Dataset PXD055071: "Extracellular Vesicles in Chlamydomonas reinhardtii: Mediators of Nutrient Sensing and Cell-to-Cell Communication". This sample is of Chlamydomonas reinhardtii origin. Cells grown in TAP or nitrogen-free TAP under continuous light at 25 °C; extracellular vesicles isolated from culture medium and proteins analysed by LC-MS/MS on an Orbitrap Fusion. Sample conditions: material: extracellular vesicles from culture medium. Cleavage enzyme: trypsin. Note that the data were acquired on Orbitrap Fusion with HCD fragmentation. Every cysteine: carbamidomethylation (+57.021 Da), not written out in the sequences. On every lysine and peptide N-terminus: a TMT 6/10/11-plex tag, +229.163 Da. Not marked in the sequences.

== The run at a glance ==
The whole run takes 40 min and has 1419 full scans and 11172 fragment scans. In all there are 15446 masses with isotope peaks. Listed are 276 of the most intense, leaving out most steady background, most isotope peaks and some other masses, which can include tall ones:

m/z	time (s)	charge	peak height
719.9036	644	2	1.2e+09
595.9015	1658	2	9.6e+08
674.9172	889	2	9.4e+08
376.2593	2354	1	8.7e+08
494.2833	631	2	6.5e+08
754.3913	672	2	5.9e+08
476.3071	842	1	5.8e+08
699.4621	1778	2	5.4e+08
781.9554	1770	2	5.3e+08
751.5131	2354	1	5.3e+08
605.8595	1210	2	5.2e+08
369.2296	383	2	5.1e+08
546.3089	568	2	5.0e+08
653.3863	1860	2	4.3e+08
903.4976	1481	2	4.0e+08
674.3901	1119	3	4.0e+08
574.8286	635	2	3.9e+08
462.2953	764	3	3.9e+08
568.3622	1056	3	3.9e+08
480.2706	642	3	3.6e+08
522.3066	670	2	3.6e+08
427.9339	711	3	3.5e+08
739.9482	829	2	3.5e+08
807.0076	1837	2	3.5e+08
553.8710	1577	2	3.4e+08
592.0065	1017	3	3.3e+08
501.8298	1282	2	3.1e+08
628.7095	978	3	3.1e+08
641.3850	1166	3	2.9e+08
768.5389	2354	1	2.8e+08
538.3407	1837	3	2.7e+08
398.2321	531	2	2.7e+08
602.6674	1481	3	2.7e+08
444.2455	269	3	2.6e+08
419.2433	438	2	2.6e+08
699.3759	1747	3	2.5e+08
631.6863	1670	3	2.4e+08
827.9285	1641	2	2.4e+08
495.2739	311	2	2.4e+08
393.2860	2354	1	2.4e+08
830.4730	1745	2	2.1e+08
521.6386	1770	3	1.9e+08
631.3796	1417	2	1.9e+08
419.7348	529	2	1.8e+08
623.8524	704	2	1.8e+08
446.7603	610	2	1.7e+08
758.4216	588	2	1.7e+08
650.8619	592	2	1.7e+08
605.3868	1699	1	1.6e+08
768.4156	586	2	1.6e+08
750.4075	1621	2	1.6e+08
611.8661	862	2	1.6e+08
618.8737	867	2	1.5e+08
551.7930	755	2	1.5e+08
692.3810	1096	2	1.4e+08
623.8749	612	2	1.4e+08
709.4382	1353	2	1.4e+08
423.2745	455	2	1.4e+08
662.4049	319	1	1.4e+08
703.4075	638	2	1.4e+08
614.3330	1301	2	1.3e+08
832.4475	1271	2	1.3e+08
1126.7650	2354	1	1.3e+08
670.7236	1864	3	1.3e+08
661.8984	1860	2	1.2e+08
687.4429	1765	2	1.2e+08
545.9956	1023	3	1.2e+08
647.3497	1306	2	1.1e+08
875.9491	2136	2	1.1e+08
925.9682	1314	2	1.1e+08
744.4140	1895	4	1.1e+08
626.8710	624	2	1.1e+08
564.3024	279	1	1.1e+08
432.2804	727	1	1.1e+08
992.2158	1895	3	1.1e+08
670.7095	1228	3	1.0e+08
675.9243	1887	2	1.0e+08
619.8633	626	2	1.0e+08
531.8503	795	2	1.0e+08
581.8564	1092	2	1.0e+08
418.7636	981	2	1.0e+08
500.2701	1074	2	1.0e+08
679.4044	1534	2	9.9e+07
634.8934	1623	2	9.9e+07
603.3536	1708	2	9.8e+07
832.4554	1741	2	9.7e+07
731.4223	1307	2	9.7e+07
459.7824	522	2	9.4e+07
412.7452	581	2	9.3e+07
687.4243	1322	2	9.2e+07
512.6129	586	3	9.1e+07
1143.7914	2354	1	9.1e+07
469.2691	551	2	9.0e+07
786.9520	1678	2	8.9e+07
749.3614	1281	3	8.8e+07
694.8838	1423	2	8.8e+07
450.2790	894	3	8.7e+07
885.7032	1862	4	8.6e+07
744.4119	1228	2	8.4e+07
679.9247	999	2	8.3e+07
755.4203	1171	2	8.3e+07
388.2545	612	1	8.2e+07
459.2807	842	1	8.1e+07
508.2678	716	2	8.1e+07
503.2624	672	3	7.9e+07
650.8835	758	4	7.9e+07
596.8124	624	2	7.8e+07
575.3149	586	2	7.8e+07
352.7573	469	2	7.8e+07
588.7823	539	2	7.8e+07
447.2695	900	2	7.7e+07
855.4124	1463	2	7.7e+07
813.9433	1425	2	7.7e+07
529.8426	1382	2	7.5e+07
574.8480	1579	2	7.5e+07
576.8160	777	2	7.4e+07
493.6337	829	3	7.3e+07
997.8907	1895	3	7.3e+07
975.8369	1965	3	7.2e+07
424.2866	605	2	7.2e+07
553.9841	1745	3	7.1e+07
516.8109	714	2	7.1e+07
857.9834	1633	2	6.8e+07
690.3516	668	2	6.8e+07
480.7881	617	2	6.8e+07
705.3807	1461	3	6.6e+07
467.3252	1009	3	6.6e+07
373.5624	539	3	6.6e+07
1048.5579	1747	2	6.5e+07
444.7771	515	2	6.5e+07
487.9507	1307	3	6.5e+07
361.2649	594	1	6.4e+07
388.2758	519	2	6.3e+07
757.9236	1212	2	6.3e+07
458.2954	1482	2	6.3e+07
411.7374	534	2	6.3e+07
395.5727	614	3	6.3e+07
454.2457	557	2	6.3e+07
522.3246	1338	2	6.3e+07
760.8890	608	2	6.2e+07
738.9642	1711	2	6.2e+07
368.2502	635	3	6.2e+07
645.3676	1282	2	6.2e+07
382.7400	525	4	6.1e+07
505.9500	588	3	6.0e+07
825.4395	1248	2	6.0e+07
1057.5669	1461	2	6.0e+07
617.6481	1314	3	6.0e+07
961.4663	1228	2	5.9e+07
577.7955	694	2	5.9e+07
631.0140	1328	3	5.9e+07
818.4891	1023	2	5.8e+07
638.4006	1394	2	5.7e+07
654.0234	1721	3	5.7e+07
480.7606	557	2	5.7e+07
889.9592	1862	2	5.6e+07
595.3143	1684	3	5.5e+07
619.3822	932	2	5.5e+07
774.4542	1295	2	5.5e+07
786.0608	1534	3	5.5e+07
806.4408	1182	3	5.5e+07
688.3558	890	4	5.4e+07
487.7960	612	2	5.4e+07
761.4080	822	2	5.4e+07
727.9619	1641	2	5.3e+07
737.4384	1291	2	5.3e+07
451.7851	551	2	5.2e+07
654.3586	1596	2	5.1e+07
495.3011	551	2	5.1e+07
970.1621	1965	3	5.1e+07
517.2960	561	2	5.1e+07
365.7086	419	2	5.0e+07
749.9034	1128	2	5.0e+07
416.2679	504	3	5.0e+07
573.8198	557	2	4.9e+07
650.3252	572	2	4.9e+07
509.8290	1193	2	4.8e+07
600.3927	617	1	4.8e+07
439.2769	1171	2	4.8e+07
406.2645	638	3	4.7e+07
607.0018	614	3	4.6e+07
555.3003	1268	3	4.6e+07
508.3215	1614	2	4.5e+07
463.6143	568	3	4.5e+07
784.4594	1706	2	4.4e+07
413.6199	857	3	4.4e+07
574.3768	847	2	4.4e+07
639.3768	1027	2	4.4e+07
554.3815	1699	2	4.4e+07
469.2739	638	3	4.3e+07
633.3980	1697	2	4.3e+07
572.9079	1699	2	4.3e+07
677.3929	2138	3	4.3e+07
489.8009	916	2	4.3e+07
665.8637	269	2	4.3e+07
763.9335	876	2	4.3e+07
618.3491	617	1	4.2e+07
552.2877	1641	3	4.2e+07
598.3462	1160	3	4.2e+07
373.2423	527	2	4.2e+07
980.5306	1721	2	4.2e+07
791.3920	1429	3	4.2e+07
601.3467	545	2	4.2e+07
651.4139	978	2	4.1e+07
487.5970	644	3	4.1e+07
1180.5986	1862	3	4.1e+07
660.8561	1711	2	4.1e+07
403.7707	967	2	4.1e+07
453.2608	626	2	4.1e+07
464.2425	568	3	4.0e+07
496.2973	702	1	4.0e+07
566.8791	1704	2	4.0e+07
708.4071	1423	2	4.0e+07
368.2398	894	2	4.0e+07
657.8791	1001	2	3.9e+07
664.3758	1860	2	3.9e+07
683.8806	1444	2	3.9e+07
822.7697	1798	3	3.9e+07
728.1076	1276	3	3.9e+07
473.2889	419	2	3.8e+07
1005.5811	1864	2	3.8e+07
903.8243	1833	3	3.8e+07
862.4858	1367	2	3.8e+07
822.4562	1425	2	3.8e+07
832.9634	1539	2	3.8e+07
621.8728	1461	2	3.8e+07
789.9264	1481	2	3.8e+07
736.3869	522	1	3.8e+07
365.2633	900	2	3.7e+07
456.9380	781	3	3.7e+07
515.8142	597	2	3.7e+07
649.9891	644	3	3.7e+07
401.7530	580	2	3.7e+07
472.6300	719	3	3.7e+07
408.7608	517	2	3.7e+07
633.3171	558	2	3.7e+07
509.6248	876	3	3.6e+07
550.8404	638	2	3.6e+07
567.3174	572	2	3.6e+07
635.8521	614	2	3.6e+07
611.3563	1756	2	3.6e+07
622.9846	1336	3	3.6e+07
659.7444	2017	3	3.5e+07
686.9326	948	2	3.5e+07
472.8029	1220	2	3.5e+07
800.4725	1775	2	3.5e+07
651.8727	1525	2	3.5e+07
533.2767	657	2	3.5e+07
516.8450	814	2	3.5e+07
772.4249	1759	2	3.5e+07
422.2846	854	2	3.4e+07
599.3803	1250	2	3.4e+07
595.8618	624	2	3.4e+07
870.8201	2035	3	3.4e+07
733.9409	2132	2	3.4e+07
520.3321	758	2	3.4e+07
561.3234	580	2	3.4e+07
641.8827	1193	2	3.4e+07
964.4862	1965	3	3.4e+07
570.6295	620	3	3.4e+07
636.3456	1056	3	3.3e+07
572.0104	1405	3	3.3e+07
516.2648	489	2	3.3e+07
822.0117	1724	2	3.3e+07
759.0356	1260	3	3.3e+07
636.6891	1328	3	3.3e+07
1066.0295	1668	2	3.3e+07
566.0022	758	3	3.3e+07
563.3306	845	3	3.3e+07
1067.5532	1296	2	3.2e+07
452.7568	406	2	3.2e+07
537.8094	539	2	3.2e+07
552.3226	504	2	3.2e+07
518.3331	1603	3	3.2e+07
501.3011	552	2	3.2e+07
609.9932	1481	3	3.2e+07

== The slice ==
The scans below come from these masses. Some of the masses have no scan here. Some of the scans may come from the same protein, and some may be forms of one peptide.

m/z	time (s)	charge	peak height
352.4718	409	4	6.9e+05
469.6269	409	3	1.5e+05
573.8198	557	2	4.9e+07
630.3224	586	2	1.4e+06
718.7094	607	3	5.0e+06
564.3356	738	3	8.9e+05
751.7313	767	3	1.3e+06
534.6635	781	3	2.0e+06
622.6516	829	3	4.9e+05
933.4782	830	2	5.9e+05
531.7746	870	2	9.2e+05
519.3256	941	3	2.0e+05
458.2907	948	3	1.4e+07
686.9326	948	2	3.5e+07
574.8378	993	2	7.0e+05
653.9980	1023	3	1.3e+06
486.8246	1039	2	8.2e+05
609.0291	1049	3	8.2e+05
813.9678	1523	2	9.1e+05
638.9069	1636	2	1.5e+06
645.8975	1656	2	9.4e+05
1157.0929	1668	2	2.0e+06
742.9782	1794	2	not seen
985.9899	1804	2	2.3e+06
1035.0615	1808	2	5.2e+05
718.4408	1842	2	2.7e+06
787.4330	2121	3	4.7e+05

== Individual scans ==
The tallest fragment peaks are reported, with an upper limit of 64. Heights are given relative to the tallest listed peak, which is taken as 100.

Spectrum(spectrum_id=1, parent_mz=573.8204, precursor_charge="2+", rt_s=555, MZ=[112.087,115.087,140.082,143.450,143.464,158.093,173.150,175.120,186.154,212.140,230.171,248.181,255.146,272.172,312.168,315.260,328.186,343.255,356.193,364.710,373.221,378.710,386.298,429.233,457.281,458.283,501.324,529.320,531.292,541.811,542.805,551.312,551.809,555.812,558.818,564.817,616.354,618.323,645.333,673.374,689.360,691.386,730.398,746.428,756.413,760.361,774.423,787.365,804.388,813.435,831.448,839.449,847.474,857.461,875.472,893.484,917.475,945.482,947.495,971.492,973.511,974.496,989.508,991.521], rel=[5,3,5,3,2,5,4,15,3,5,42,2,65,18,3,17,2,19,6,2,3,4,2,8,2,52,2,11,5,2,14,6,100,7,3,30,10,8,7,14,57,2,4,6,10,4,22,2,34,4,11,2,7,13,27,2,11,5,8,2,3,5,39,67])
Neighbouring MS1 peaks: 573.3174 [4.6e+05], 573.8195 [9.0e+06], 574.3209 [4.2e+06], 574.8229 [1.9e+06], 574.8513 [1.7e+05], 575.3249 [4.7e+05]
Matched peaks: y1 +R (175.120) | y2 +P (272.172) | y3 +T (373.221) | y5 +GT (531.292) | y6 +S (618.323) | y7 +A (689.360) | y8 +D (804.388) | b1 +I (343.255) | b2 +D (458.283) | b3 +A (529.320) | b4 +S (616.354) | b5 +G (673.374) | b6 +T (774.423) | b7 +T (875.472) | y1-NH3 (158.093) | y2-NH3 (255.146) | y3-NH3 (356.193) | y8-NH3 (787.365) | b6-H2O (756.413) | b7-H2O (857.461) | a1 (315.260) | a3 (501.324) | a6 (746.428) | a7 (847.474) | precursor-H2O^2+ (564.817) | imm(R-NH3) (112.087) | intact tag (230.171)
Candidates, best first: {"IDASGTTPR": "very high, 99%"}

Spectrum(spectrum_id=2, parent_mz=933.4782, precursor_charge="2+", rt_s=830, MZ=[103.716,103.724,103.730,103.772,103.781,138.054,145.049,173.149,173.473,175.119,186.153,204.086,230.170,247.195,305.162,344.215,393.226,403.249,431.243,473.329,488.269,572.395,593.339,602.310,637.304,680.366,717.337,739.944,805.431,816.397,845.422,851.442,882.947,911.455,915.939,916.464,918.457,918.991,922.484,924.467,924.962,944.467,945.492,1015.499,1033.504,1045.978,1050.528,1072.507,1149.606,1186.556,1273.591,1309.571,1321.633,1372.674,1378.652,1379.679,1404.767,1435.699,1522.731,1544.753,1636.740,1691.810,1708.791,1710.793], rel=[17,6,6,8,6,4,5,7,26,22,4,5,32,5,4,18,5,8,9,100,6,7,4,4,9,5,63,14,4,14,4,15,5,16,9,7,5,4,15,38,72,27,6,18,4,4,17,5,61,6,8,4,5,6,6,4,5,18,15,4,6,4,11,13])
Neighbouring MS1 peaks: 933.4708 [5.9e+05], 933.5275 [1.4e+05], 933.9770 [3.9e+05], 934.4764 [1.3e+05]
Matched peaks: y1 +R (175.119) | y3 +AF (393.226) | y5 +VT (593.339) | y6 +S (680.366) | y8 +GN (851.442) | y9 +A (922.484) | y10 +Q (1050.528) | y11 +V (1149.606) | y13 +GD (1321.633) | y14 +G (1378.652) | y15 +G (1435.699) | y16 +S (1522.731) | b1 +N (344.215) | b2 +S (431.243) | b3 +G (488.269) | b5 +GG (602.310) | b6 +D (717.337) | b7 +V (816.397) | b8 +Q (944.467) | b9 +A (1015.499) | b10 +G (1072.507) | b11 +N (1186.556) | b12 +S (1273.591) | b13 +V (1372.674) | b15 +TA (1544.753) | b16 +F (1691.810) | y2-NH3 (305.162) | y10-NH3 (1033.504) | a2 (403.249) | a8 (916.464) | precursor-H2O^2+ (924.467) | precursor-NH3^2+ (924.962) | intact tag (230.170)
Candidates, best first: {"NSGGGDVQAGNSVTAFR": "high, 90%"}

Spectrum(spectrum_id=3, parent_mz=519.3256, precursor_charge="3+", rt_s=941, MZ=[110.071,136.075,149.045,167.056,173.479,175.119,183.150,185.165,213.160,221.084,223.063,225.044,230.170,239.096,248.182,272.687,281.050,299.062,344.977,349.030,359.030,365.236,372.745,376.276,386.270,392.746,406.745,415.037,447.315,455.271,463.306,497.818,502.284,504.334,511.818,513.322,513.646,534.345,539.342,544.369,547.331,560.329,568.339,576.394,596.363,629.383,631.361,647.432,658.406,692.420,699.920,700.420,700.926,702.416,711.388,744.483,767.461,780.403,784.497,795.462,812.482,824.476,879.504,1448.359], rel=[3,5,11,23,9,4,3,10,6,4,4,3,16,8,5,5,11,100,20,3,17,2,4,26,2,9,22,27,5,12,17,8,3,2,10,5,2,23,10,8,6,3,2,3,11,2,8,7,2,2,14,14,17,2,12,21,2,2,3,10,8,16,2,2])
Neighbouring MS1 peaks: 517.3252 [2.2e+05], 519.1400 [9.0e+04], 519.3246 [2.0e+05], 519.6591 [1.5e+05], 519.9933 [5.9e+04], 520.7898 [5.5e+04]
Matched peaks: y1 +K (376.276) | y2 +S (463.306) | y3 +A (534.345) | y4 +L (647.432) | y5 +P (744.483) | y5^2+ (372.745) | b1 +R (386.270) | b5 (812.482) | b5^2+ (406.745) | b6^2+ +P (455.271) | b7^2+ +L (511.818) | b8^2+ +A (547.331) | b5-NH3 (795.462) | precursor-H2O^3+ (513.322) | precursor-NH3^3+ (513.646) | intact tag (230.170)
Candidates, best first: {"RPLSEPLASK": "very high, 99%"}

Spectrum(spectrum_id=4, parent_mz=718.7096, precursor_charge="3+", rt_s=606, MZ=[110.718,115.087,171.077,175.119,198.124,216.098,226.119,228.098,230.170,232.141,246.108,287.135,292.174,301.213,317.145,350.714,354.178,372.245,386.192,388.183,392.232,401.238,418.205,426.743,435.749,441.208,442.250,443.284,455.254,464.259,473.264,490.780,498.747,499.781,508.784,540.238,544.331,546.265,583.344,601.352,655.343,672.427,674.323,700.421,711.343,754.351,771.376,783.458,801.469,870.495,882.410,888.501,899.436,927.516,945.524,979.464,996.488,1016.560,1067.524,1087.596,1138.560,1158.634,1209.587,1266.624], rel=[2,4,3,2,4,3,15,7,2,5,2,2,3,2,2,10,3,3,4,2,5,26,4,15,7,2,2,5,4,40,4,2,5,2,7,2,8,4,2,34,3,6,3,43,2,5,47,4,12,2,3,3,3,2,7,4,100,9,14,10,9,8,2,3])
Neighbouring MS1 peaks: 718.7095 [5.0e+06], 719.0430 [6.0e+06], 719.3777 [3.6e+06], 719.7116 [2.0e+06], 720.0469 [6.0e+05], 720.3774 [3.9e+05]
Matched peaks: y1 +R (175.119) | y2 +G (232.141) | y4 +GE (418.205) | y5 +Q (546.265) | y6 +Q (674.323) | y7 +P (771.376) | y7^2+ (386.192) | y8 +Q (899.436) | y9 +P (996.488) | y9^2+ (498.747) | y10 +A (1067.524) | y11 +A (1138.560) | y13 +GA (1266.624) | b2 +AA (372.245) | b3 +A (443.284) | b4 +T (544.331) | b5 +G (601.352) | b6 +V (700.421) | b7 +T (801.469) | b8 +S (888.501) | b9 +G (945.524) | b10 +A (1016.560) | b11 +A (1087.596) | b12 +A (1158.634) | y7-NH3 (754.351) | y8-NH3 (882.410) | y9-NH3 (979.464) | b5-H2O (583.344) | b7-H2O (783.458) | b8-H2O (870.495) | b9-H2O (927.516) | a6 (672.427) | int(PQ-CO) (198.124) | int(SGA) (216.098) | int(PQ) (226.119) | int(TSG-H2O) (228.098) | int(TSG) (246.108) | int(SGAA) (287.135) | int(TSGA) (317.145) | int(QPQ) (354.178) | intact tag (230.170)
Candidates, best first: {"AAATGVTSGAAAPQPQQGEGR": "very high, 99%"}

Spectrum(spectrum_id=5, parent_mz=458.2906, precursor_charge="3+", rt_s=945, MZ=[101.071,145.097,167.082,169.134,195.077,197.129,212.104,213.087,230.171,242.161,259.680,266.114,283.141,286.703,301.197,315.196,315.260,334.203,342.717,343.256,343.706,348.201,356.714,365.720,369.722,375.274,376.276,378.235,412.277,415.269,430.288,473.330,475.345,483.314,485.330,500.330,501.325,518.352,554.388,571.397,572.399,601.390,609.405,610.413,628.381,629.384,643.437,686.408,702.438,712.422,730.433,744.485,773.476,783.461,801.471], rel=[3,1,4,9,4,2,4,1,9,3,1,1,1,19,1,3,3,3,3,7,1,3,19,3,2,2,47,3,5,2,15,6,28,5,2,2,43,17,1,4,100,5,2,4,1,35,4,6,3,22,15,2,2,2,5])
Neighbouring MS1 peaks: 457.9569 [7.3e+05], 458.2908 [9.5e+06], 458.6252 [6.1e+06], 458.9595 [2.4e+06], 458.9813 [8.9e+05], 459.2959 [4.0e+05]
Matched peaks: y1 +K (376.276) | y2 +V (475.345) | y3 +P (572.399) | y3^2+ (286.703) | y4 +A (643.437) | y5 +T (744.485) | y7^3+ +AQ (315.196) | b1 +I (343.256) | b2 +S (430.288) | b3 +A (501.325) | b4 +Q (629.384) | b5 +T (730.433) | b6 +A (801.471) | y3-H2O (554.388) | b2-H2O (412.277) | b3-H2O (483.314) | b5-H2O (712.422) | b6-H2O (783.461) | a1 (315.260) | a3 (473.330) | a4 (601.390) | a5 (702.438) | a6 (773.476) | int(PV-CO) (169.134) | int(PV) (197.129) | imm(Q) (101.071) | intact tag (230.171)
Candidates, best first: {"ISAQTAPVK": "very high, 99%"}

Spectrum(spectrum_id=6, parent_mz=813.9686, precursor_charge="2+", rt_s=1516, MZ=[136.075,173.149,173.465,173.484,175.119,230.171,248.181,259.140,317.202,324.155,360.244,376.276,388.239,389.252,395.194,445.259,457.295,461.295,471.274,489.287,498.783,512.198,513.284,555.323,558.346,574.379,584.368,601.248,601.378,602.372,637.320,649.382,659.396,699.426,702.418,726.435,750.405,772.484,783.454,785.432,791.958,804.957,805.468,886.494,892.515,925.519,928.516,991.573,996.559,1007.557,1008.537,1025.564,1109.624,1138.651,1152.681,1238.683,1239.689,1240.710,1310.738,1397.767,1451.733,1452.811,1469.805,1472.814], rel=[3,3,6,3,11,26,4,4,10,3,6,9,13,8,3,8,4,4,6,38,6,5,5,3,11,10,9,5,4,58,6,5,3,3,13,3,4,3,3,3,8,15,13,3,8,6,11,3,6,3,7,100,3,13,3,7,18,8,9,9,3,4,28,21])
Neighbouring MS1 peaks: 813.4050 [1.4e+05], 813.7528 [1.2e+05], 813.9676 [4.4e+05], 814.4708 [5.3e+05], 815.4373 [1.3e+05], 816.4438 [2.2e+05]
Matched peaks: y1 +R (175.119) | y3 +IT (389.252) | y6 +ALE (702.418) | y8 +PE (928.516) | y9 +P (1025.564) | y9^2+ (513.284) | y10 +L (1138.651) | y11 +T (1239.689) | y12 +A (1310.738) | b1 +S (317.202) | b2 +A (388.239) | b3 +T (489.287) | b4 +L (602.372) | b5 +P (699.426) | b7 +PE (925.519) | b8 +A (996.559) | b10 +LE (1238.683) | b12 +IT (1452.811) | y2-NH3 (259.140) | y9-H2O (1007.557) | y9-NH3 (1008.537) | b3-H2O (471.274) | b4-H2O (584.368) | a2 (360.244) | a3 (461.295) | a4 (574.379) | precursor-H2O^2+ (804.957) | int(PPE) (324.155) | int(PPEA) (395.194) | int(PPEALE) (637.320) | intact tag (230.171)
Candidates, best first: {"SATLPPEALEITR": "very high, 99%"}

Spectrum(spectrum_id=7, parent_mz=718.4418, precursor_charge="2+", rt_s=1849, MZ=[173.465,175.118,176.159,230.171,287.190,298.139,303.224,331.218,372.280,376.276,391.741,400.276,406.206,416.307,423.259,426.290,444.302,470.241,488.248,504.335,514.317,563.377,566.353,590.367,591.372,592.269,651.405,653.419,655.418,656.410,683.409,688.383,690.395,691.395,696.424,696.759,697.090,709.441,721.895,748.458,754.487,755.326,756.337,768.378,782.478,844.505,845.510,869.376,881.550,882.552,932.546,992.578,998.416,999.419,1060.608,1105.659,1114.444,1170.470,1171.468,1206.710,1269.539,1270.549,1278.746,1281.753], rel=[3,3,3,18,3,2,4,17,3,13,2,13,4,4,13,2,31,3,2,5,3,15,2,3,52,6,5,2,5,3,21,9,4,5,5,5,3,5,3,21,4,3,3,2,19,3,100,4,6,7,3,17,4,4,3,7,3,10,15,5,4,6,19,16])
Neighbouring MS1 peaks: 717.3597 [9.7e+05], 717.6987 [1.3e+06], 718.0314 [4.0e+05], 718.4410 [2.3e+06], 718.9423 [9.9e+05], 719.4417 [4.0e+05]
Matched peaks: y1 +K (376.276) | y2 +Q (504.335) | y3 +F (651.405) | y4 +P (748.458) | y5 +P (845.510) | y5^2+ (423.259) | y6 +F (992.578) | y7 +L (1105.659) | b1 +T (331.218) | b2 +L (444.302) | b3 +F (591.372) | b6 +PPF (932.546) | b7 +Q (1060.608) | b2-H2O (426.290) | a1 (303.224) | a2 (416.307) | a3 (563.377) | precursor-H2O^2+ (709.441) | int(PPFQ) (470.241) | intact tag (230.171)
Candidates, best first: {"TLFPPFQK": "very high, 99%"}

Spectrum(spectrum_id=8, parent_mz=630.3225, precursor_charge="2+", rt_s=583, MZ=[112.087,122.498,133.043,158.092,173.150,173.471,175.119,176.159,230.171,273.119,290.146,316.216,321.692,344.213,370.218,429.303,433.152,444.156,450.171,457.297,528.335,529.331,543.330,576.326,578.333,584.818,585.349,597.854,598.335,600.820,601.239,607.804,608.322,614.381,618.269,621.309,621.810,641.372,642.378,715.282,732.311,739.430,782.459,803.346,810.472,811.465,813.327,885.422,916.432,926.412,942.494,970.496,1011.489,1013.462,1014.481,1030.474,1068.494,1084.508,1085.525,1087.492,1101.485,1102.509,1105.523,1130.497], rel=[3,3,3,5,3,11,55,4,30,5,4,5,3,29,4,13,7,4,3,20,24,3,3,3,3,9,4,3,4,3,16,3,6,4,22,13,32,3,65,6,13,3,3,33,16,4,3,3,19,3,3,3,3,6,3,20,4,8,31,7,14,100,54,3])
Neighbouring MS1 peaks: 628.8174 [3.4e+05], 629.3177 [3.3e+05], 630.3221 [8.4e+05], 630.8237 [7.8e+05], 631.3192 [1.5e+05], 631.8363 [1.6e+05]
Matched peaks: y1 +R (175.119) | y2 +D (290.146) | y5 +PAC (618.269) | y6 +N (732.311) | y7 +A (803.346) | y8 +I (916.432) | b1 +N (344.213) | b2 +I (457.297) | b3 +A (528.335) | b4 +N (642.378) | b5 +P (739.430) | b6 +A (810.472) | b7 +C (970.496) | b8 +D (1085.525) | y1-NH3 (158.092) | y2-NH3 (273.119) | y3-NH3 (433.152) | y5-NH3 (601.239) | y6-NH3 (715.282) | b8-NH3 (1068.494) | a1 (316.216) | a2 (429.303) | a4 (614.381) | precursor-NH3^2+ (621.810) | int(PACD) (444.156) | imm(R-NH3) (112.087) | imm(C(cam)) (133.043) | intact tag (230.171)
Candidates, best first: {"NIANPACDR": "very high, 99%"}

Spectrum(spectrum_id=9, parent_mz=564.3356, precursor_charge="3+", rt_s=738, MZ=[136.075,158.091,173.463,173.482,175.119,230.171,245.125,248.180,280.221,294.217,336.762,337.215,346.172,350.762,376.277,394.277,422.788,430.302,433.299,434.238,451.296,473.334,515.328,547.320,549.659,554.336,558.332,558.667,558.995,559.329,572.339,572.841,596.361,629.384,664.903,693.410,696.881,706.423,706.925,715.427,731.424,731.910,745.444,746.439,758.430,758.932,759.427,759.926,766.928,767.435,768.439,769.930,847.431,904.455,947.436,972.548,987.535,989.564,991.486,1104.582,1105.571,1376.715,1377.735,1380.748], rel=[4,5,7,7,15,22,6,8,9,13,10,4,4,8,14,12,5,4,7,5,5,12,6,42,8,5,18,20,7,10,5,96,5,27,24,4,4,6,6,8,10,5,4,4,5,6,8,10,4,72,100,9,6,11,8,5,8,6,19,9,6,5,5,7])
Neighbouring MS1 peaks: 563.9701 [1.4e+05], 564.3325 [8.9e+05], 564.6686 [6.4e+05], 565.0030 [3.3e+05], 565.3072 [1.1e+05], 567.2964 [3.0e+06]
Matched peaks: y1 +R (175.119) | y4 +ATS (434.238) | y5 +L (547.320) | y9 (847.431) | y10 +G (904.455) | y11 +S (991.486) | b1^2+ +K (294.217) | b2^2+ +I (350.762) | b3^2+ +S (394.277) | b4^2+ +G (422.788) | b5^2+ +G (451.296) | b7^2+ +GA (515.328) | b8^2+ +D (572.841) | b9^2+ +L (629.384) | b10^2+ +A (664.903) | b11^2+ +T (715.427) | y1-NH3 (158.091) | y2-NH3 (245.125) | y3-NH3 (346.172) | b11-H2O^2+ (706.423) | precursor-H2O^3+ (558.332) | intact tag (230.171) | precursor-H2O^3+ isotope (558.667) | b11-H2O^2+ isotope (706.925)
Candidates, best first: {"KISGGGADLATSR": "very high, 99%"}

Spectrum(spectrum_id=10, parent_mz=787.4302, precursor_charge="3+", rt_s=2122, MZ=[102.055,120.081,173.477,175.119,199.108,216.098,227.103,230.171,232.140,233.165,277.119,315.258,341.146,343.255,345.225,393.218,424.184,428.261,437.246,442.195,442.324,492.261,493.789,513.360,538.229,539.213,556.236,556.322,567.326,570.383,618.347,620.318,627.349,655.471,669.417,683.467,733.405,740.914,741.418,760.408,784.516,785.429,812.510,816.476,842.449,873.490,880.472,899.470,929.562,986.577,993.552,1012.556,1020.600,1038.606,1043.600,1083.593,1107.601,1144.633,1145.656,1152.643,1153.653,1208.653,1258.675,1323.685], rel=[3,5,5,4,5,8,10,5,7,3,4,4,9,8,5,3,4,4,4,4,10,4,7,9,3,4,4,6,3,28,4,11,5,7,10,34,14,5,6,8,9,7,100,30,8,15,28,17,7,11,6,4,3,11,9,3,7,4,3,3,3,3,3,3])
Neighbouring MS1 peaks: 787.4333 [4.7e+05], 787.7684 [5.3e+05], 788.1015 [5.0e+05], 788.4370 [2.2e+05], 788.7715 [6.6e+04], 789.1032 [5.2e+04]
Matched peaks: y1 +R (175.119) | y2 +G (232.140) | y3 +L (345.225) | y4 +M[+15.9949] (492.261) | y5 +Q (620.318) | y6 +L (733.405) | y7 +F (880.472) | y8 +I (993.552) | y9 +N (1107.601) | y10 +T (1208.653) | b1 +I (343.255) | b2 +V (442.324) | b3 +A (513.360) | b4 +G (570.383) | b5 +L (683.467) | b6 +E (812.510) | b8 +PE (1038.606) | b9 +N (1152.643) | y4-CH4SO (428.261) | y5-CH4SO (556.322) | y7-CH4SO (816.476) | y8-CH4SO (929.562) | y9-CH4SO (1043.600) | b8-H2O (1020.600) | a1 (315.258) | a5 (655.471) | a6 (784.516) | int(EP-CO) (199.108) | int(NT) (216.098) | int(EP) (227.103) | int(PEN) (341.146) | int(PENT) (442.195) | int(PENTN) (556.236) | imm(E) (102.055) | imm(F) (120.081) | intact tag (230.171) | b9 isotope (1153.653)
Candidates, best first: {"IVAGLEPENTNIFLQM[+15.9949]LGR": "very high, 99%"}

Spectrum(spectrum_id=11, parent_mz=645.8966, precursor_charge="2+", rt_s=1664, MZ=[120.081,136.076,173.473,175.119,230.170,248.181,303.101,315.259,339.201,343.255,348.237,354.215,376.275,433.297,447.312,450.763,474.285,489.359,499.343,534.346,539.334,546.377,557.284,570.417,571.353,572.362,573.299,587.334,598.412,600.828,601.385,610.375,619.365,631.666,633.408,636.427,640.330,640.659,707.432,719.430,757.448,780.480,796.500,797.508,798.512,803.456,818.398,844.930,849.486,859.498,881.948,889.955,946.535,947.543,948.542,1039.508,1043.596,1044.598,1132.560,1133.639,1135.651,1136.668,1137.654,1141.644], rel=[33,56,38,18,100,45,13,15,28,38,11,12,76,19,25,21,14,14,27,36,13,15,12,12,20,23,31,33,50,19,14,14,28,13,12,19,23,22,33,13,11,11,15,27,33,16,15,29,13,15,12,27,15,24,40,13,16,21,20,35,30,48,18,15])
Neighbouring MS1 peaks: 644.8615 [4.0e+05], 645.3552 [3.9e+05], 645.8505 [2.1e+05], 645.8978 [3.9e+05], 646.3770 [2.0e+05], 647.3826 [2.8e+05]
Matched peaks: y1 +K (376.275) | y2 +A (447.312) | y3 +S (534.346) | y6 +WDI (948.542) | b1 +L (343.255) | b4 +WDI (757.448) | a1 (315.259) | intact tag (230.170)
Candidates, best first: {"LWDISAK": "high, 95%"}

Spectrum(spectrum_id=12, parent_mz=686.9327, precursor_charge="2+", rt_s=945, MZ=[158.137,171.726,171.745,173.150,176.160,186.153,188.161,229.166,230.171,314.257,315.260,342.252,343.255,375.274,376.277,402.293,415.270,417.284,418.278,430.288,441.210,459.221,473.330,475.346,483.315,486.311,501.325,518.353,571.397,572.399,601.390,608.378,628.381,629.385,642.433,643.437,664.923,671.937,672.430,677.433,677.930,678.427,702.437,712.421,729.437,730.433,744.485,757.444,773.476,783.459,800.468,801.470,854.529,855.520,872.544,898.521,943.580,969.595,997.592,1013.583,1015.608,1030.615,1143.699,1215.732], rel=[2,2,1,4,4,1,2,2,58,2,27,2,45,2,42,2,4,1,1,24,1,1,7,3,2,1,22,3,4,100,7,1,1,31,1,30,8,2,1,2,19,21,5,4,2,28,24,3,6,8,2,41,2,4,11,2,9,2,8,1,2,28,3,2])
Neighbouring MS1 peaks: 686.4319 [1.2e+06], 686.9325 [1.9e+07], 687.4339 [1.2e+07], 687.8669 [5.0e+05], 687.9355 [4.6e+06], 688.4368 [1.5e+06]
Same neutral mass as scan 5, at another charge and at about the same time. The peaks in common include scan 5's b4, b5, b6, y1, y2, y3, y4 and y5.
Matched peaks: y1 +K (376.277) | y2 +V (475.346) | y3 +P (572.399) | y4 +A (643.437) | y5 +T (744.485) | y6 +Q (872.544) | y7 +A (943.580) | y8 +S (1030.615) | b1 +I (343.255) | b2 +S (430.288) | b3 +A (501.325) | b4 +Q (629.385) | b5 +T (730.433) | b6 +A (801.470) | b7 +P (898.521) | b8 +V (997.592) | y6-H2O (854.529) | y6-NH3 (855.520) | y8-NH3 (1013.583) | b3-H2O (483.315) | b5-H2O (712.421) | b6-H2O (783.459) | a1 (315.260) | a2 (402.293) | a3 (473.330) | a4 (601.390) | a5 (702.437) | a6 (773.476) | a8 (969.595) | precursor-H2O^2+ (677.930) | precursor-NH3^2+ (678.427) | intact tag (230.171)
Candidates, best first: {"ISAQTAPVK": "very high, 99%"}

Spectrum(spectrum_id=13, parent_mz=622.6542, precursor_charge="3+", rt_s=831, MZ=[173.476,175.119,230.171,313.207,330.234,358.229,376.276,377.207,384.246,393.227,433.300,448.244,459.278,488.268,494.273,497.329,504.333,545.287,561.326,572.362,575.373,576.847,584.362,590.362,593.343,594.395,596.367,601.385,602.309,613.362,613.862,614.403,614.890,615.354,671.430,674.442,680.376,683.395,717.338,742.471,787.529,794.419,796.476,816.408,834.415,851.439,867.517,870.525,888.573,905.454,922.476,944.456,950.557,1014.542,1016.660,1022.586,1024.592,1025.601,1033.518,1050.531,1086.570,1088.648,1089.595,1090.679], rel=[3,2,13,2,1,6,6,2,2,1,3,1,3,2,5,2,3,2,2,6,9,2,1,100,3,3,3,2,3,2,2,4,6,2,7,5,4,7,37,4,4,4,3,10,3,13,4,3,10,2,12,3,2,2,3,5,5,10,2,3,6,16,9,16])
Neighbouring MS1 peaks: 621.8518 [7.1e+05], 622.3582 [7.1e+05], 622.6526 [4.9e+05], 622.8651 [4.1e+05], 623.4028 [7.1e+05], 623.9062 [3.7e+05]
Same neutral mass as scan 2, at another charge and at about the same time. Shared peaks include scan 2's b8, y1, y3, y5, y6, y8, y9 and y10.
Matched peaks: y1 +R (175.119) | y3 +AF (393.227) | y4 +T (494.273) | y5 +V (593.343) | y6 +S (680.376) | y7 +N (794.419) | y8 +G (851.439) | y9 +A (922.476) | y10 +Q (1050.531) | b3 +NSG (488.268) | b4 +G (545.287) | b5 +G (602.309) | b6 +D (717.338) | b7 +V (816.408) | b8 +Q (944.456) | y8-NH3 (834.415) | y9-NH3 (905.454) | y10-NH3 (1033.518) | intact tag (230.171)
Candidates, best first: {"NSGGGDVQAGNSVTAFR": "high, 90%"}

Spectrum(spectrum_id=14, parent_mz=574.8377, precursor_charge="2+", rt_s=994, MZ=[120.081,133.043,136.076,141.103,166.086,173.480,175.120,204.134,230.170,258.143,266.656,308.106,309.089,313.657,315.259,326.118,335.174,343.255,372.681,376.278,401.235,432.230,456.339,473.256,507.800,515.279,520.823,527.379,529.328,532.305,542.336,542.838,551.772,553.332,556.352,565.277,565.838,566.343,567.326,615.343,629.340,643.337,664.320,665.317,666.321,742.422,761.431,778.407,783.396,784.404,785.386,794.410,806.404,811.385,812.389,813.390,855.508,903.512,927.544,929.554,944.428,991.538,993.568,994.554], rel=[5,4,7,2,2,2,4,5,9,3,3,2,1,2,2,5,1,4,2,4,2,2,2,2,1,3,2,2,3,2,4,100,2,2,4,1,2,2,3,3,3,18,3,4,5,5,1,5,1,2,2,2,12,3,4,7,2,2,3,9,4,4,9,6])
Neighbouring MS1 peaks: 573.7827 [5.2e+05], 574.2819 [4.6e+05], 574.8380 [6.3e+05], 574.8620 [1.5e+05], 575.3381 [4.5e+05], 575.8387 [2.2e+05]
Matched peaks: y1 +R (175.120) | b1 +L (343.255) | b2 +L (456.339) | b3 +A (527.379) | y7-CH4SO (629.340) | y8-CH4SO (742.422) | a1 (315.259) | precursor-CH4SO^2+ (542.838) | precursor-H2O^2+ (565.838) | intact tag (230.170) | precursor-H2O^2+ isotope (566.343)
Candidates, best first: {"LLAM[+15.9949]ATAGR": "high, 90%"}

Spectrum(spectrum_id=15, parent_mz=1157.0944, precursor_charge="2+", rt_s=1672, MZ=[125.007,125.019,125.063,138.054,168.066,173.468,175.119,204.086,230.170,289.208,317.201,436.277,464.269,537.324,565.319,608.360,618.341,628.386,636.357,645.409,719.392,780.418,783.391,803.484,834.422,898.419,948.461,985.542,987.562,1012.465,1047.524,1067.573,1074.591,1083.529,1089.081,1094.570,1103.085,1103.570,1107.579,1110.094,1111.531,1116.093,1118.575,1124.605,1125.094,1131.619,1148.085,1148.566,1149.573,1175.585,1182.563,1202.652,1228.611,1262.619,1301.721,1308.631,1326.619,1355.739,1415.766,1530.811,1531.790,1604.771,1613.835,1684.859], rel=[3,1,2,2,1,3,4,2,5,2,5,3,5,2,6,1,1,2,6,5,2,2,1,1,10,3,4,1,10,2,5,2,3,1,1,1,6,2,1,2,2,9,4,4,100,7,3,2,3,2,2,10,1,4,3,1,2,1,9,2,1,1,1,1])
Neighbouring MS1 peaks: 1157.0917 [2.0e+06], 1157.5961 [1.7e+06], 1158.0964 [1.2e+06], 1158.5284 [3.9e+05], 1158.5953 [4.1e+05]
Matched peaks: y1 +R (175.119) | y5 (645.409) | y7 +GT (803.484) | y9 +PS (987.562) | y10 +S (1074.591) | y11 +G (1131.619) | y12 +A (1202.652) | y13 +V (1301.721) | y14 +N (1415.766) | b1 +S (317.201) | b2 +F (464.269) | b3 +T (565.319) | b4 +A (636.357) | b5 +M[+15.9949] (783.391) | b6 +D (898.419) | b7 +N (1012.465) | b8 +V (1111.531) | b9 +A (1182.563) | b11 +GS (1326.619) | y5-NH3 (628.386) | y16-CH4SO (1613.835) | y17-CH4SO (1684.859) | b4-H2O (618.341) | b5-CH4SO (719.392) | b6-CH4SO (834.422) | b7-CH4SO (948.461) | b9-CH4SO (1118.575) | b10-CH4SO (1175.585) | b11-CH4SO (1262.619) | b15-CH4SO (1604.771) | a1 (289.208) | a2 (436.277) | a3 (537.324) | a4 (608.360) | a8 (1083.529) | precursor-CH4SO^2+ (1125.094) | precursor-H2O^2+ (1148.085) | intact tag (230.170)
Candidates, best first: {"SFTAM[+15.9949]DNVAGSPSGTPLFIR": "very high, 99%"}

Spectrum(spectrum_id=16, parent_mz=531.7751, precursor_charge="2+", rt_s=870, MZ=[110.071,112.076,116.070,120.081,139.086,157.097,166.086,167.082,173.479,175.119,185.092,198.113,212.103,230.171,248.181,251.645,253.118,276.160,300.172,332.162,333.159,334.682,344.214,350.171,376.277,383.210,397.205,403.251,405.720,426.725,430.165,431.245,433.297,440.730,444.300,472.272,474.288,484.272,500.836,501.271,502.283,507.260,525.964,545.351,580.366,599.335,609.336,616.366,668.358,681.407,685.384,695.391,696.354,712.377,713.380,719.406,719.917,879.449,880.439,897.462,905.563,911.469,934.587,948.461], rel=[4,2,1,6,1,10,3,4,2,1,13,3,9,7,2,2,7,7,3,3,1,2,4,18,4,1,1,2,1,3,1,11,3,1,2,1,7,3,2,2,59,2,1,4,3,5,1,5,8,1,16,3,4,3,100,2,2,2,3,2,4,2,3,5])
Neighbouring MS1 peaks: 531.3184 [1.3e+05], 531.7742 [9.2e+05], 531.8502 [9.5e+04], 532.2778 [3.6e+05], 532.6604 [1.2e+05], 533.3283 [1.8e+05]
Matched peaks: y1 +F (166.086) | y2 +S (253.118) | y3 +P (350.171) | b1 +N (344.214) | b2 +S (431.245) | b3 +A (502.283) | b4 +P (599.335) | b5 +N (713.380) | b7 +PS (897.462) | y3-H2O (332.162) | b3-H2O (484.272) | b5-NH3 (696.354) | b7-H2O (879.449) | b7-NH3 (880.439) | a2 (403.251) | a3 (474.288) | a5 (685.384) | int(PS-CO) (157.097) | int(PS-H2O) (167.082) | int(PS) (185.092) | int(PN) (212.103) | imm(F) (120.081) | intact tag (230.171)
Candidates, best first: {"NSAPNPSF": "very high, 99%"}

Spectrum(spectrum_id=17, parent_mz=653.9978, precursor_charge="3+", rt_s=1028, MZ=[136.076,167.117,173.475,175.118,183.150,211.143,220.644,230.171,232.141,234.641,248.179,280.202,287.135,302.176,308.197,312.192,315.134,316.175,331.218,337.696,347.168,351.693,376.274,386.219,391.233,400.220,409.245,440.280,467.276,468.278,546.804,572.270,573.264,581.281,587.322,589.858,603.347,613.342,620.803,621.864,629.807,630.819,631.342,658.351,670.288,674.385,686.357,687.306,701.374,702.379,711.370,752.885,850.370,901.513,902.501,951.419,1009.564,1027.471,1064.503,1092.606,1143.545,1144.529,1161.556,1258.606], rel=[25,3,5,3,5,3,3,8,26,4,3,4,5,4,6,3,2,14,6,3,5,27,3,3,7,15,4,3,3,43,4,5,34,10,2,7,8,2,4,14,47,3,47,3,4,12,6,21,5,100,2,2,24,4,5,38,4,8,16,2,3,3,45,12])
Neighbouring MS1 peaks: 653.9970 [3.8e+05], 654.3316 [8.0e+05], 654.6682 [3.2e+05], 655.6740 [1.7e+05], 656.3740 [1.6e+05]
Matched peaks: y1 +R (175.118) | y2 +G (232.141) | y3 +D (347.168) | y5 +PE (573.264) | y5^2+ (287.135) | y6 +N (687.306) | y7 +Y (850.370) | y8 +T (951.419) | y9 +L (1064.503) | y10 +P (1161.556) | y10^2+ (581.281) | y11 +P (1258.606) | y11^2+ (629.807) | b1 +T (331.218) | b2 +H (468.278) | b2^2+ (234.641) | b3 +Y (631.342) | b3^2+ (316.175) | b4 +A (702.379) | b4^2+ (351.693) | b5^2+ +P (400.220) | b7 +PL (1009.564) | y10-H2O (1143.545) | y10-NH3 (1144.529) | y10-H2O^2+ (572.270) | y11-H2O^2+ (620.803) | b8-H2O (1092.606) | b8-H2O^2+ (546.804) | a2 (440.280) | a3 (603.347) | a4 (674.385) | int(PL-CO) (183.150) | int(PL) (211.143) | int(PPL) (308.197) | int(PLT) (312.192) | int(PPLT) (409.245) | imm(Y) (136.076) | intact tag (230.171)
Candidates, best first: {"THYAPPLTYNPEDGR": "very high, 99%"}

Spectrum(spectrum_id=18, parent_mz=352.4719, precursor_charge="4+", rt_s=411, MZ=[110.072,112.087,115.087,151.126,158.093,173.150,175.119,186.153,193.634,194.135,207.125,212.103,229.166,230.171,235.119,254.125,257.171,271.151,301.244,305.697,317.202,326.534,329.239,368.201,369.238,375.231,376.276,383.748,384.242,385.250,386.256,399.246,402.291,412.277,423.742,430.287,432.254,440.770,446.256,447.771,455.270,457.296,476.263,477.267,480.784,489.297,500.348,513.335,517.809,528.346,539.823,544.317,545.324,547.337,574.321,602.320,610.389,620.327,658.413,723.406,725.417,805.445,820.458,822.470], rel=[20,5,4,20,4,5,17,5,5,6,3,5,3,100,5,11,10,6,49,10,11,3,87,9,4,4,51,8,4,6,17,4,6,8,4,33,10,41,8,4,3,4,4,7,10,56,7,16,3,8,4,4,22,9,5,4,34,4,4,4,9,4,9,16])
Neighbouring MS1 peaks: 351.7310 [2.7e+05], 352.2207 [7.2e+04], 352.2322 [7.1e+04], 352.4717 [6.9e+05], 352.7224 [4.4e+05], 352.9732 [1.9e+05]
Matched peaks: y1 +K (376.276) | y2 +H (513.335) | y2^2+ (257.171) | y3 +P (610.389) | y3^2+ (305.697) | y4^2+ +R (383.748) | y5^2+ +N (440.770) | y6^2+ +P (489.297) | y6^3+ (326.534) | y7^2+ +T (539.823) | b1 +V (329.239) | b2 +T (430.287) | b5^2+ +PNR (399.246) | b6^2+ +P (447.771) | y4-NH3^2+ (375.231) | y5-NH3^2+ (432.254) | y6-NH3^2+ (480.784) | b2-H2O (412.277) | a1 (301.244) | a2 (402.291) | int(PH-CO) (207.125) | int(PN) (212.103) | int(PH) (235.119) | int(NR) (271.151) | int(PNRPH) (602.320) | imm(H) (110.072) | imm(R-NH3) (112.087) | intact tag (230.171)
Candidates, best first: {"VTPNRPHK": "very high, 99%"}

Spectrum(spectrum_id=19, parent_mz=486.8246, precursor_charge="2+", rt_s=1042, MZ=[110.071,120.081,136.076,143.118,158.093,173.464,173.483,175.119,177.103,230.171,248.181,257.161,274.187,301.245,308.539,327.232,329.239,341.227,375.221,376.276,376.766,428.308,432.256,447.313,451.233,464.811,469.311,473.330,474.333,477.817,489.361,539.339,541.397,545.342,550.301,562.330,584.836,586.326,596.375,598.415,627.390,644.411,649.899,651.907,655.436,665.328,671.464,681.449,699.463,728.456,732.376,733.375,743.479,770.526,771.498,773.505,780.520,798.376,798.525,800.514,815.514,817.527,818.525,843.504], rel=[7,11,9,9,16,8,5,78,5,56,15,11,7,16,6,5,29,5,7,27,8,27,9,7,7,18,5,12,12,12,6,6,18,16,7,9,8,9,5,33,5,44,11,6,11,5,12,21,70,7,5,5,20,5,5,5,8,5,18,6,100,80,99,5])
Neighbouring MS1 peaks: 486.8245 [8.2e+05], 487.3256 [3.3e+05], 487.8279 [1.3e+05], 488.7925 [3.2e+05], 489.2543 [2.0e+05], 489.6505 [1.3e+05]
Matched peaks: y1 +R (175.119) | y2 +V (274.187) | y4 +GT (432.256) | y5 +L (545.342) | y6 +V (644.411) | b1 +V (329.239) | b2 +V (428.308) | b3 +L (541.397) | b4 +G (598.415) | b5 +T (699.463) | b6 +V (798.525) | y1-NH3 (158.093) | y2-NH3 (257.161) | y6-NH3 (627.390) | b5-H2O (681.449) | b6-H2O (780.520) | a1 (301.245) | a5 (671.464) | precursor-H2O^2+ (477.817) | intact tag (230.171)
Candidates, best first: {"VVLGTVR": "very high, 99%"}

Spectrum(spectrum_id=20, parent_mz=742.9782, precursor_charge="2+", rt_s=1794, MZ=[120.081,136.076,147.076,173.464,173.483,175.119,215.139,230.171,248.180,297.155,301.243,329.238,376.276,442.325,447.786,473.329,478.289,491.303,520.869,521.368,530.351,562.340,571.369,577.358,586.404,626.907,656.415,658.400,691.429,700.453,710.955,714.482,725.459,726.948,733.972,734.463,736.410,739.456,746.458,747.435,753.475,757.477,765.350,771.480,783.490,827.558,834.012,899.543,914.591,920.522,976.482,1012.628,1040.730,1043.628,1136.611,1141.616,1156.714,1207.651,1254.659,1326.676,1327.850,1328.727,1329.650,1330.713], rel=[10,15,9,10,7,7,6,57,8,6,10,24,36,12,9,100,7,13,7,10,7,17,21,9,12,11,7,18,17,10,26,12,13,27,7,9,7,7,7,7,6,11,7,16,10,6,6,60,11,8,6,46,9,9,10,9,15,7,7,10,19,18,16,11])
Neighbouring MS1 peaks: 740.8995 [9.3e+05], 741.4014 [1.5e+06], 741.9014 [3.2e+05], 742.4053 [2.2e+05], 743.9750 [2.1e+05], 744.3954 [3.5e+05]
Matched peaks: y1 +K (376.276) | y2 +P (473.329) | y3 +I (586.404) | y4 +Q (714.482) | y5 +I (827.558) | y6 +S (914.591) | y7 +E (1043.628) | y8 +L (1156.714) | b1 +V (329.238) | b2 +L (442.325) | b3 +E (571.369) | b4 +S (658.400) | b5 +I (771.480) | b6 +Q (899.543) | b7 +I (1012.628) | b5-H2O (753.475) | a1 (301.243) | precursor-H2O^2+ (733.972) | precursor-NH3^2+ (734.463) | intact tag (230.171)
Candidates, best first: {"VLESIQIPK": "very high, 99%"}

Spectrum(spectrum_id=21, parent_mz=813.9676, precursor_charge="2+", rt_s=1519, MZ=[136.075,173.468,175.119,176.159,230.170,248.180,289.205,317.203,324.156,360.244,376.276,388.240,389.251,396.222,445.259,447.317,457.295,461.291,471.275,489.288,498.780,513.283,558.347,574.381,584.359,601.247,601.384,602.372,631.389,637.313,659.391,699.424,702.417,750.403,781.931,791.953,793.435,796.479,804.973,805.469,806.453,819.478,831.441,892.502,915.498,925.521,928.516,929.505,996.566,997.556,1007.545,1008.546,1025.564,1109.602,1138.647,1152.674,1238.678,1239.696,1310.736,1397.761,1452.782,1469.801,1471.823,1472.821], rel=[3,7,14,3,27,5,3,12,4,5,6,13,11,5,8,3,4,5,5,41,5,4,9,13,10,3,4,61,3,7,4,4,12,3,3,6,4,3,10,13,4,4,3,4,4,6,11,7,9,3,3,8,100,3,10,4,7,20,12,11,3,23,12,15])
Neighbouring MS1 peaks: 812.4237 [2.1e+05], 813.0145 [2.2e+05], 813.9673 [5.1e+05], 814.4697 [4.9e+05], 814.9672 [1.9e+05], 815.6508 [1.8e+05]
The same precursor as scan 6 and at about the same time. Shared peaks include scan 6's y3, y6, y8, y9, y9^2+, y10, y11 and y12.
Matched peaks: y1 +R (175.119) | y3 +IT (389.251) | y6 +ALE (702.417) | y8 +PE (928.516) | y9 +P (1025.564) | y9^2+ (513.283) | y10 +L (1138.647) | y11 +T (1239.696) | y12 +A (1310.736) | b1 +S (317.203) | b2 +A (388.240) | b3 +T (489.288) | b4 +L (602.372) | b5 +P (699.424) | b6 +P (796.479) | b7 +E (925.521) | b8 +A (996.566) | b10 +LE (1238.678) | y9-H2O (1007.545) | y9-NH3 (1008.546) | b3-H2O (471.275) | b4-H2O (584.359) | a1 (289.205) | a2 (360.244) | a3 (461.291) | a4 (574.381) | int(PPE) (324.156) | intact tag (230.170)
Candidates, best first: {"SATLPPEALEITR": "very high, 99%"}

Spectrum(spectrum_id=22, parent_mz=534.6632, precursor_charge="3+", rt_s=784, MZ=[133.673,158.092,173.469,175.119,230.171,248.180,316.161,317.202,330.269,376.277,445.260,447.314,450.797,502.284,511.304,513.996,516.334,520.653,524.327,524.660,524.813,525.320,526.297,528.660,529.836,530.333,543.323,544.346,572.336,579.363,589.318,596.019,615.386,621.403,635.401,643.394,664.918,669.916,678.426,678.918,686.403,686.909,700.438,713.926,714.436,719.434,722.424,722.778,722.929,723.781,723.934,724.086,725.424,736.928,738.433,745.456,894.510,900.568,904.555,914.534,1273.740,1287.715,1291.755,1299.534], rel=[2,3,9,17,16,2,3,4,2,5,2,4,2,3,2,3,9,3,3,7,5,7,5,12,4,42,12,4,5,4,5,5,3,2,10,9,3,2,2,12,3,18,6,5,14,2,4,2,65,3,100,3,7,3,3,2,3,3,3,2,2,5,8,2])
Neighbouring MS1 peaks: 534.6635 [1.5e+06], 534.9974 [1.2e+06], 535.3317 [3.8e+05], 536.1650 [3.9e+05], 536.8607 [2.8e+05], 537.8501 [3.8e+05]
Matched peaks: y1 +R (175.119) | y5 (543.323) | y6^2+ +K (450.797) | y9^2+ +GSI (579.363) | y11^2+ +GA (643.394) | b1 +S (317.202) | b3 +GA (445.260) | b4 +G (502.284) | b5 +S (589.318) | b7^2+ +IK (530.333) | b9^2+ +PI (635.401) | b10^2+ +S (678.918) | b11^2+ +A (714.436) | y1-NH3 (158.092) | y3-NH3 (316.161) | y5-H2O (525.320) | y5-NH3 (526.297) | b10-H2O^2+ (669.916) | precursor-H2O^3+ (528.660) | intact tag (230.171)
Candidates, best first: {"SGAGSIKPISAR": "very high, 99%"}

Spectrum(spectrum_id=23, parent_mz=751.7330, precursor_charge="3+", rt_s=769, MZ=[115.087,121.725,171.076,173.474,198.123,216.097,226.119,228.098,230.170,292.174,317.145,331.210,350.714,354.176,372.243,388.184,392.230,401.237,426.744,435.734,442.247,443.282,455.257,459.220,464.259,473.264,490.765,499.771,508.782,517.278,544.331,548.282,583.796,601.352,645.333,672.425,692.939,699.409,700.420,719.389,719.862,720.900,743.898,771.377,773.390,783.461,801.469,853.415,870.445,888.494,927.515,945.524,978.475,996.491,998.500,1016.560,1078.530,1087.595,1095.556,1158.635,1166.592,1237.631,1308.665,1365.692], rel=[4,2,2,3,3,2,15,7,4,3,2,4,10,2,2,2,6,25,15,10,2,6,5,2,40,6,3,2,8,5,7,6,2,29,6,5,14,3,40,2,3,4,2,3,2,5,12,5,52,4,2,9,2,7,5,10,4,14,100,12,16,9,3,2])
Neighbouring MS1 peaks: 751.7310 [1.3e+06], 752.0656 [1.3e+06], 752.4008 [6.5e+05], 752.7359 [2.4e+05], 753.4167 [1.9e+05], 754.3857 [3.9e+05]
Relative to scan 4, the neutral mass is about 99.07 Da heavier. Shared peaks include that scan's b5, b6, b7, b8, b9, b10, b11 and b12. Moved by the same mass: scan 4's y2 to 331.210 (y3 here), y4 to 517.278 (y5 here), y5 to 645.333 (y6 here), y6 to 773.390 (y7 here), y7 to 870.445 (y8 here).
Matched peaks: y3 +GRV (331.210) | y5 +GE (517.278) | y6 +Q (645.333) | y7 +Q (773.390) | y8 +P (870.445) | y9 +Q (998.500) | y10 +P (1095.556) | y10^2+ (548.282) | y11 +A (1166.592) | y11^2+ (583.796) | y12 +A (1237.631) | y13 +A (1308.665) | y14 +G (1365.692) | b2 +AA (372.243) | b3 +A (443.282) | b4 +T (544.331) | b5 +G (601.352) | b6 +V (700.420) | b7 +T (801.469) | b8 +S (888.494) | b9 +G (945.524) | b10 +A (1016.560) | b11 +A (1087.595) | b12 +A (1158.635) | y8-NH3 (853.415) | y10-NH3 (1078.530) | b7-H2O (783.461) | b9-H2O (927.515) | a6 (672.425) | int(PQ-CO) (198.123) | int(SGA) (216.097) | int(PQ) (226.119) | int(TSGA) (317.145) | int(QPQ) (354.176) | intact tag (230.170)
Candidates, best first: {"AAATGVTSGAAAPQPQQGEGRV": "very high, 99%"}

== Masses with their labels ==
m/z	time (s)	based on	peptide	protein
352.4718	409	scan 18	VTPNRPHK	Fibrocystin-L (A0A2K3DKH4)
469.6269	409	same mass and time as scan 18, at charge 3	VTPNRPHK	Fibrocystin-L (A0A2K3DKH4)
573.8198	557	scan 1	IDASGTTPR	Fibrocystin-L (A0A2K3DKH4)
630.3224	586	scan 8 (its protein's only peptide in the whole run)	NIANPACDR	VPS10 domain-containing protein (A0A2K3CTL8) (rests on one peptide)
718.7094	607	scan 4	AAATGVTSGAAAPQPQQGEGR	Uncharacterized protein (A0A2K3CUE1)
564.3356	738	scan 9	KISGGGADLATSR	1,3-beta-glucan synthase (A0A2K3DYT3)
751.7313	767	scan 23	AAATGVTSGAAAPQPQQGEGRV	Uncharacterized protein (A0A2K3CUE1)
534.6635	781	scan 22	SGAGSIKPISAR	1,3-beta-glucan synthase (A0A2K3DYT3)
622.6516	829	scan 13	NSGGGDVQAGNSVTAFR	1,3-beta-glucan synthase (A0A2K3DYT3)
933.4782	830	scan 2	NSGGGDVQAGNSVTAFR	1,3-beta-glucan synthase (A0A2K3DYT3)
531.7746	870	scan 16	NSAPNPSF	Fibrocystin-L (A0A2K3DKH4)
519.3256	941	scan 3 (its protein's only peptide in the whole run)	RPLSEPLASK	ABC transporter domain-containing protein (A0A2K3E549) (rests on one peptide)
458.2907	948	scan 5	ISAQTAPVK	Fibrocystin-L (A0A2K3DKH4)
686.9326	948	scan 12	ISAQTAPVK	Fibrocystin-L (A0A2K3DKH4)
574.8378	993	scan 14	LLAM[+15.9949]ATAGR	TRAF3-interacting protein 1 (A8JBY2)
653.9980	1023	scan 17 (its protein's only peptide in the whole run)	THYAPPLTYNPEDGR	DUF1499 domain-containing protein (A8JC47) (rests on one peptide)
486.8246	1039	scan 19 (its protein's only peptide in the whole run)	VVLGTVR	Cation/H+ exchanger transmembrane domain-containing protein (A0A2K3DSM2) (rests on one peptide)
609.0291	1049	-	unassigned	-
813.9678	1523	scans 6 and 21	SATLPPEALEITR	RNA helicase (A0A2K3DQS2)
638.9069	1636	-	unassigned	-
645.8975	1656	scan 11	LWDISAK	PORA
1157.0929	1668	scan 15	SFTAM[+15.9949]DNVAGSPSGTPLFIR	Fibrocystin-L (A0A2K3DKH4)
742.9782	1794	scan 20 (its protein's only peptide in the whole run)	VLESIQIPK	ARID domain-containing protein (A0A2K3D2T6) (rests on one peptide)
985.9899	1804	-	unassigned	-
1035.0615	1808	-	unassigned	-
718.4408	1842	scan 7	TLFPPFQK	PORA
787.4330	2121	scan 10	IVAGLEPENTNIFLQM[+15.9949]LGR	TRAF3-interacting protein 1 (A8JBY2)

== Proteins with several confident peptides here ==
- Scans 1, 5, 12, 15, 16 and 18: 5 peptides of Fibrocystin-L (CHLRE_07g340450v5, A0A2K3DKH4). These scans cover residues 4057-4065, 4440-4459, 4556-4564, 4645-4652 and 4704-4711 of its 4952 residues.
- Scans 2, 9, 13 and 22: 3 peptides of 1,3-beta-glucan synthase (CHLRE_03g198200v5, A0A2K3DYT3). These scans cover residues 210-226, 1450-1461 and 2845-2857 of its 3455 residues.
- Scans 4 and 23: 2 peptides of Uncharacterized protein (CHLRE_16g668850v5, A0A2K3CUE1). These scans cover residues 372-393 of its 393 residues.
- Scans 7 and 11: 2 peptides of Protochlorophyllide reductase, chloroplastic (PORA, Q39617). These scans cover residues 320-327 and 385-391 of its 397 residues.
- Scans 10 and 14: 2 peptides of TRAF3-interacting protein 1 (CHLRE_11g467739v5, A8JBY2). These scans cover residues 97-115 and 502-510 of its 510 residues.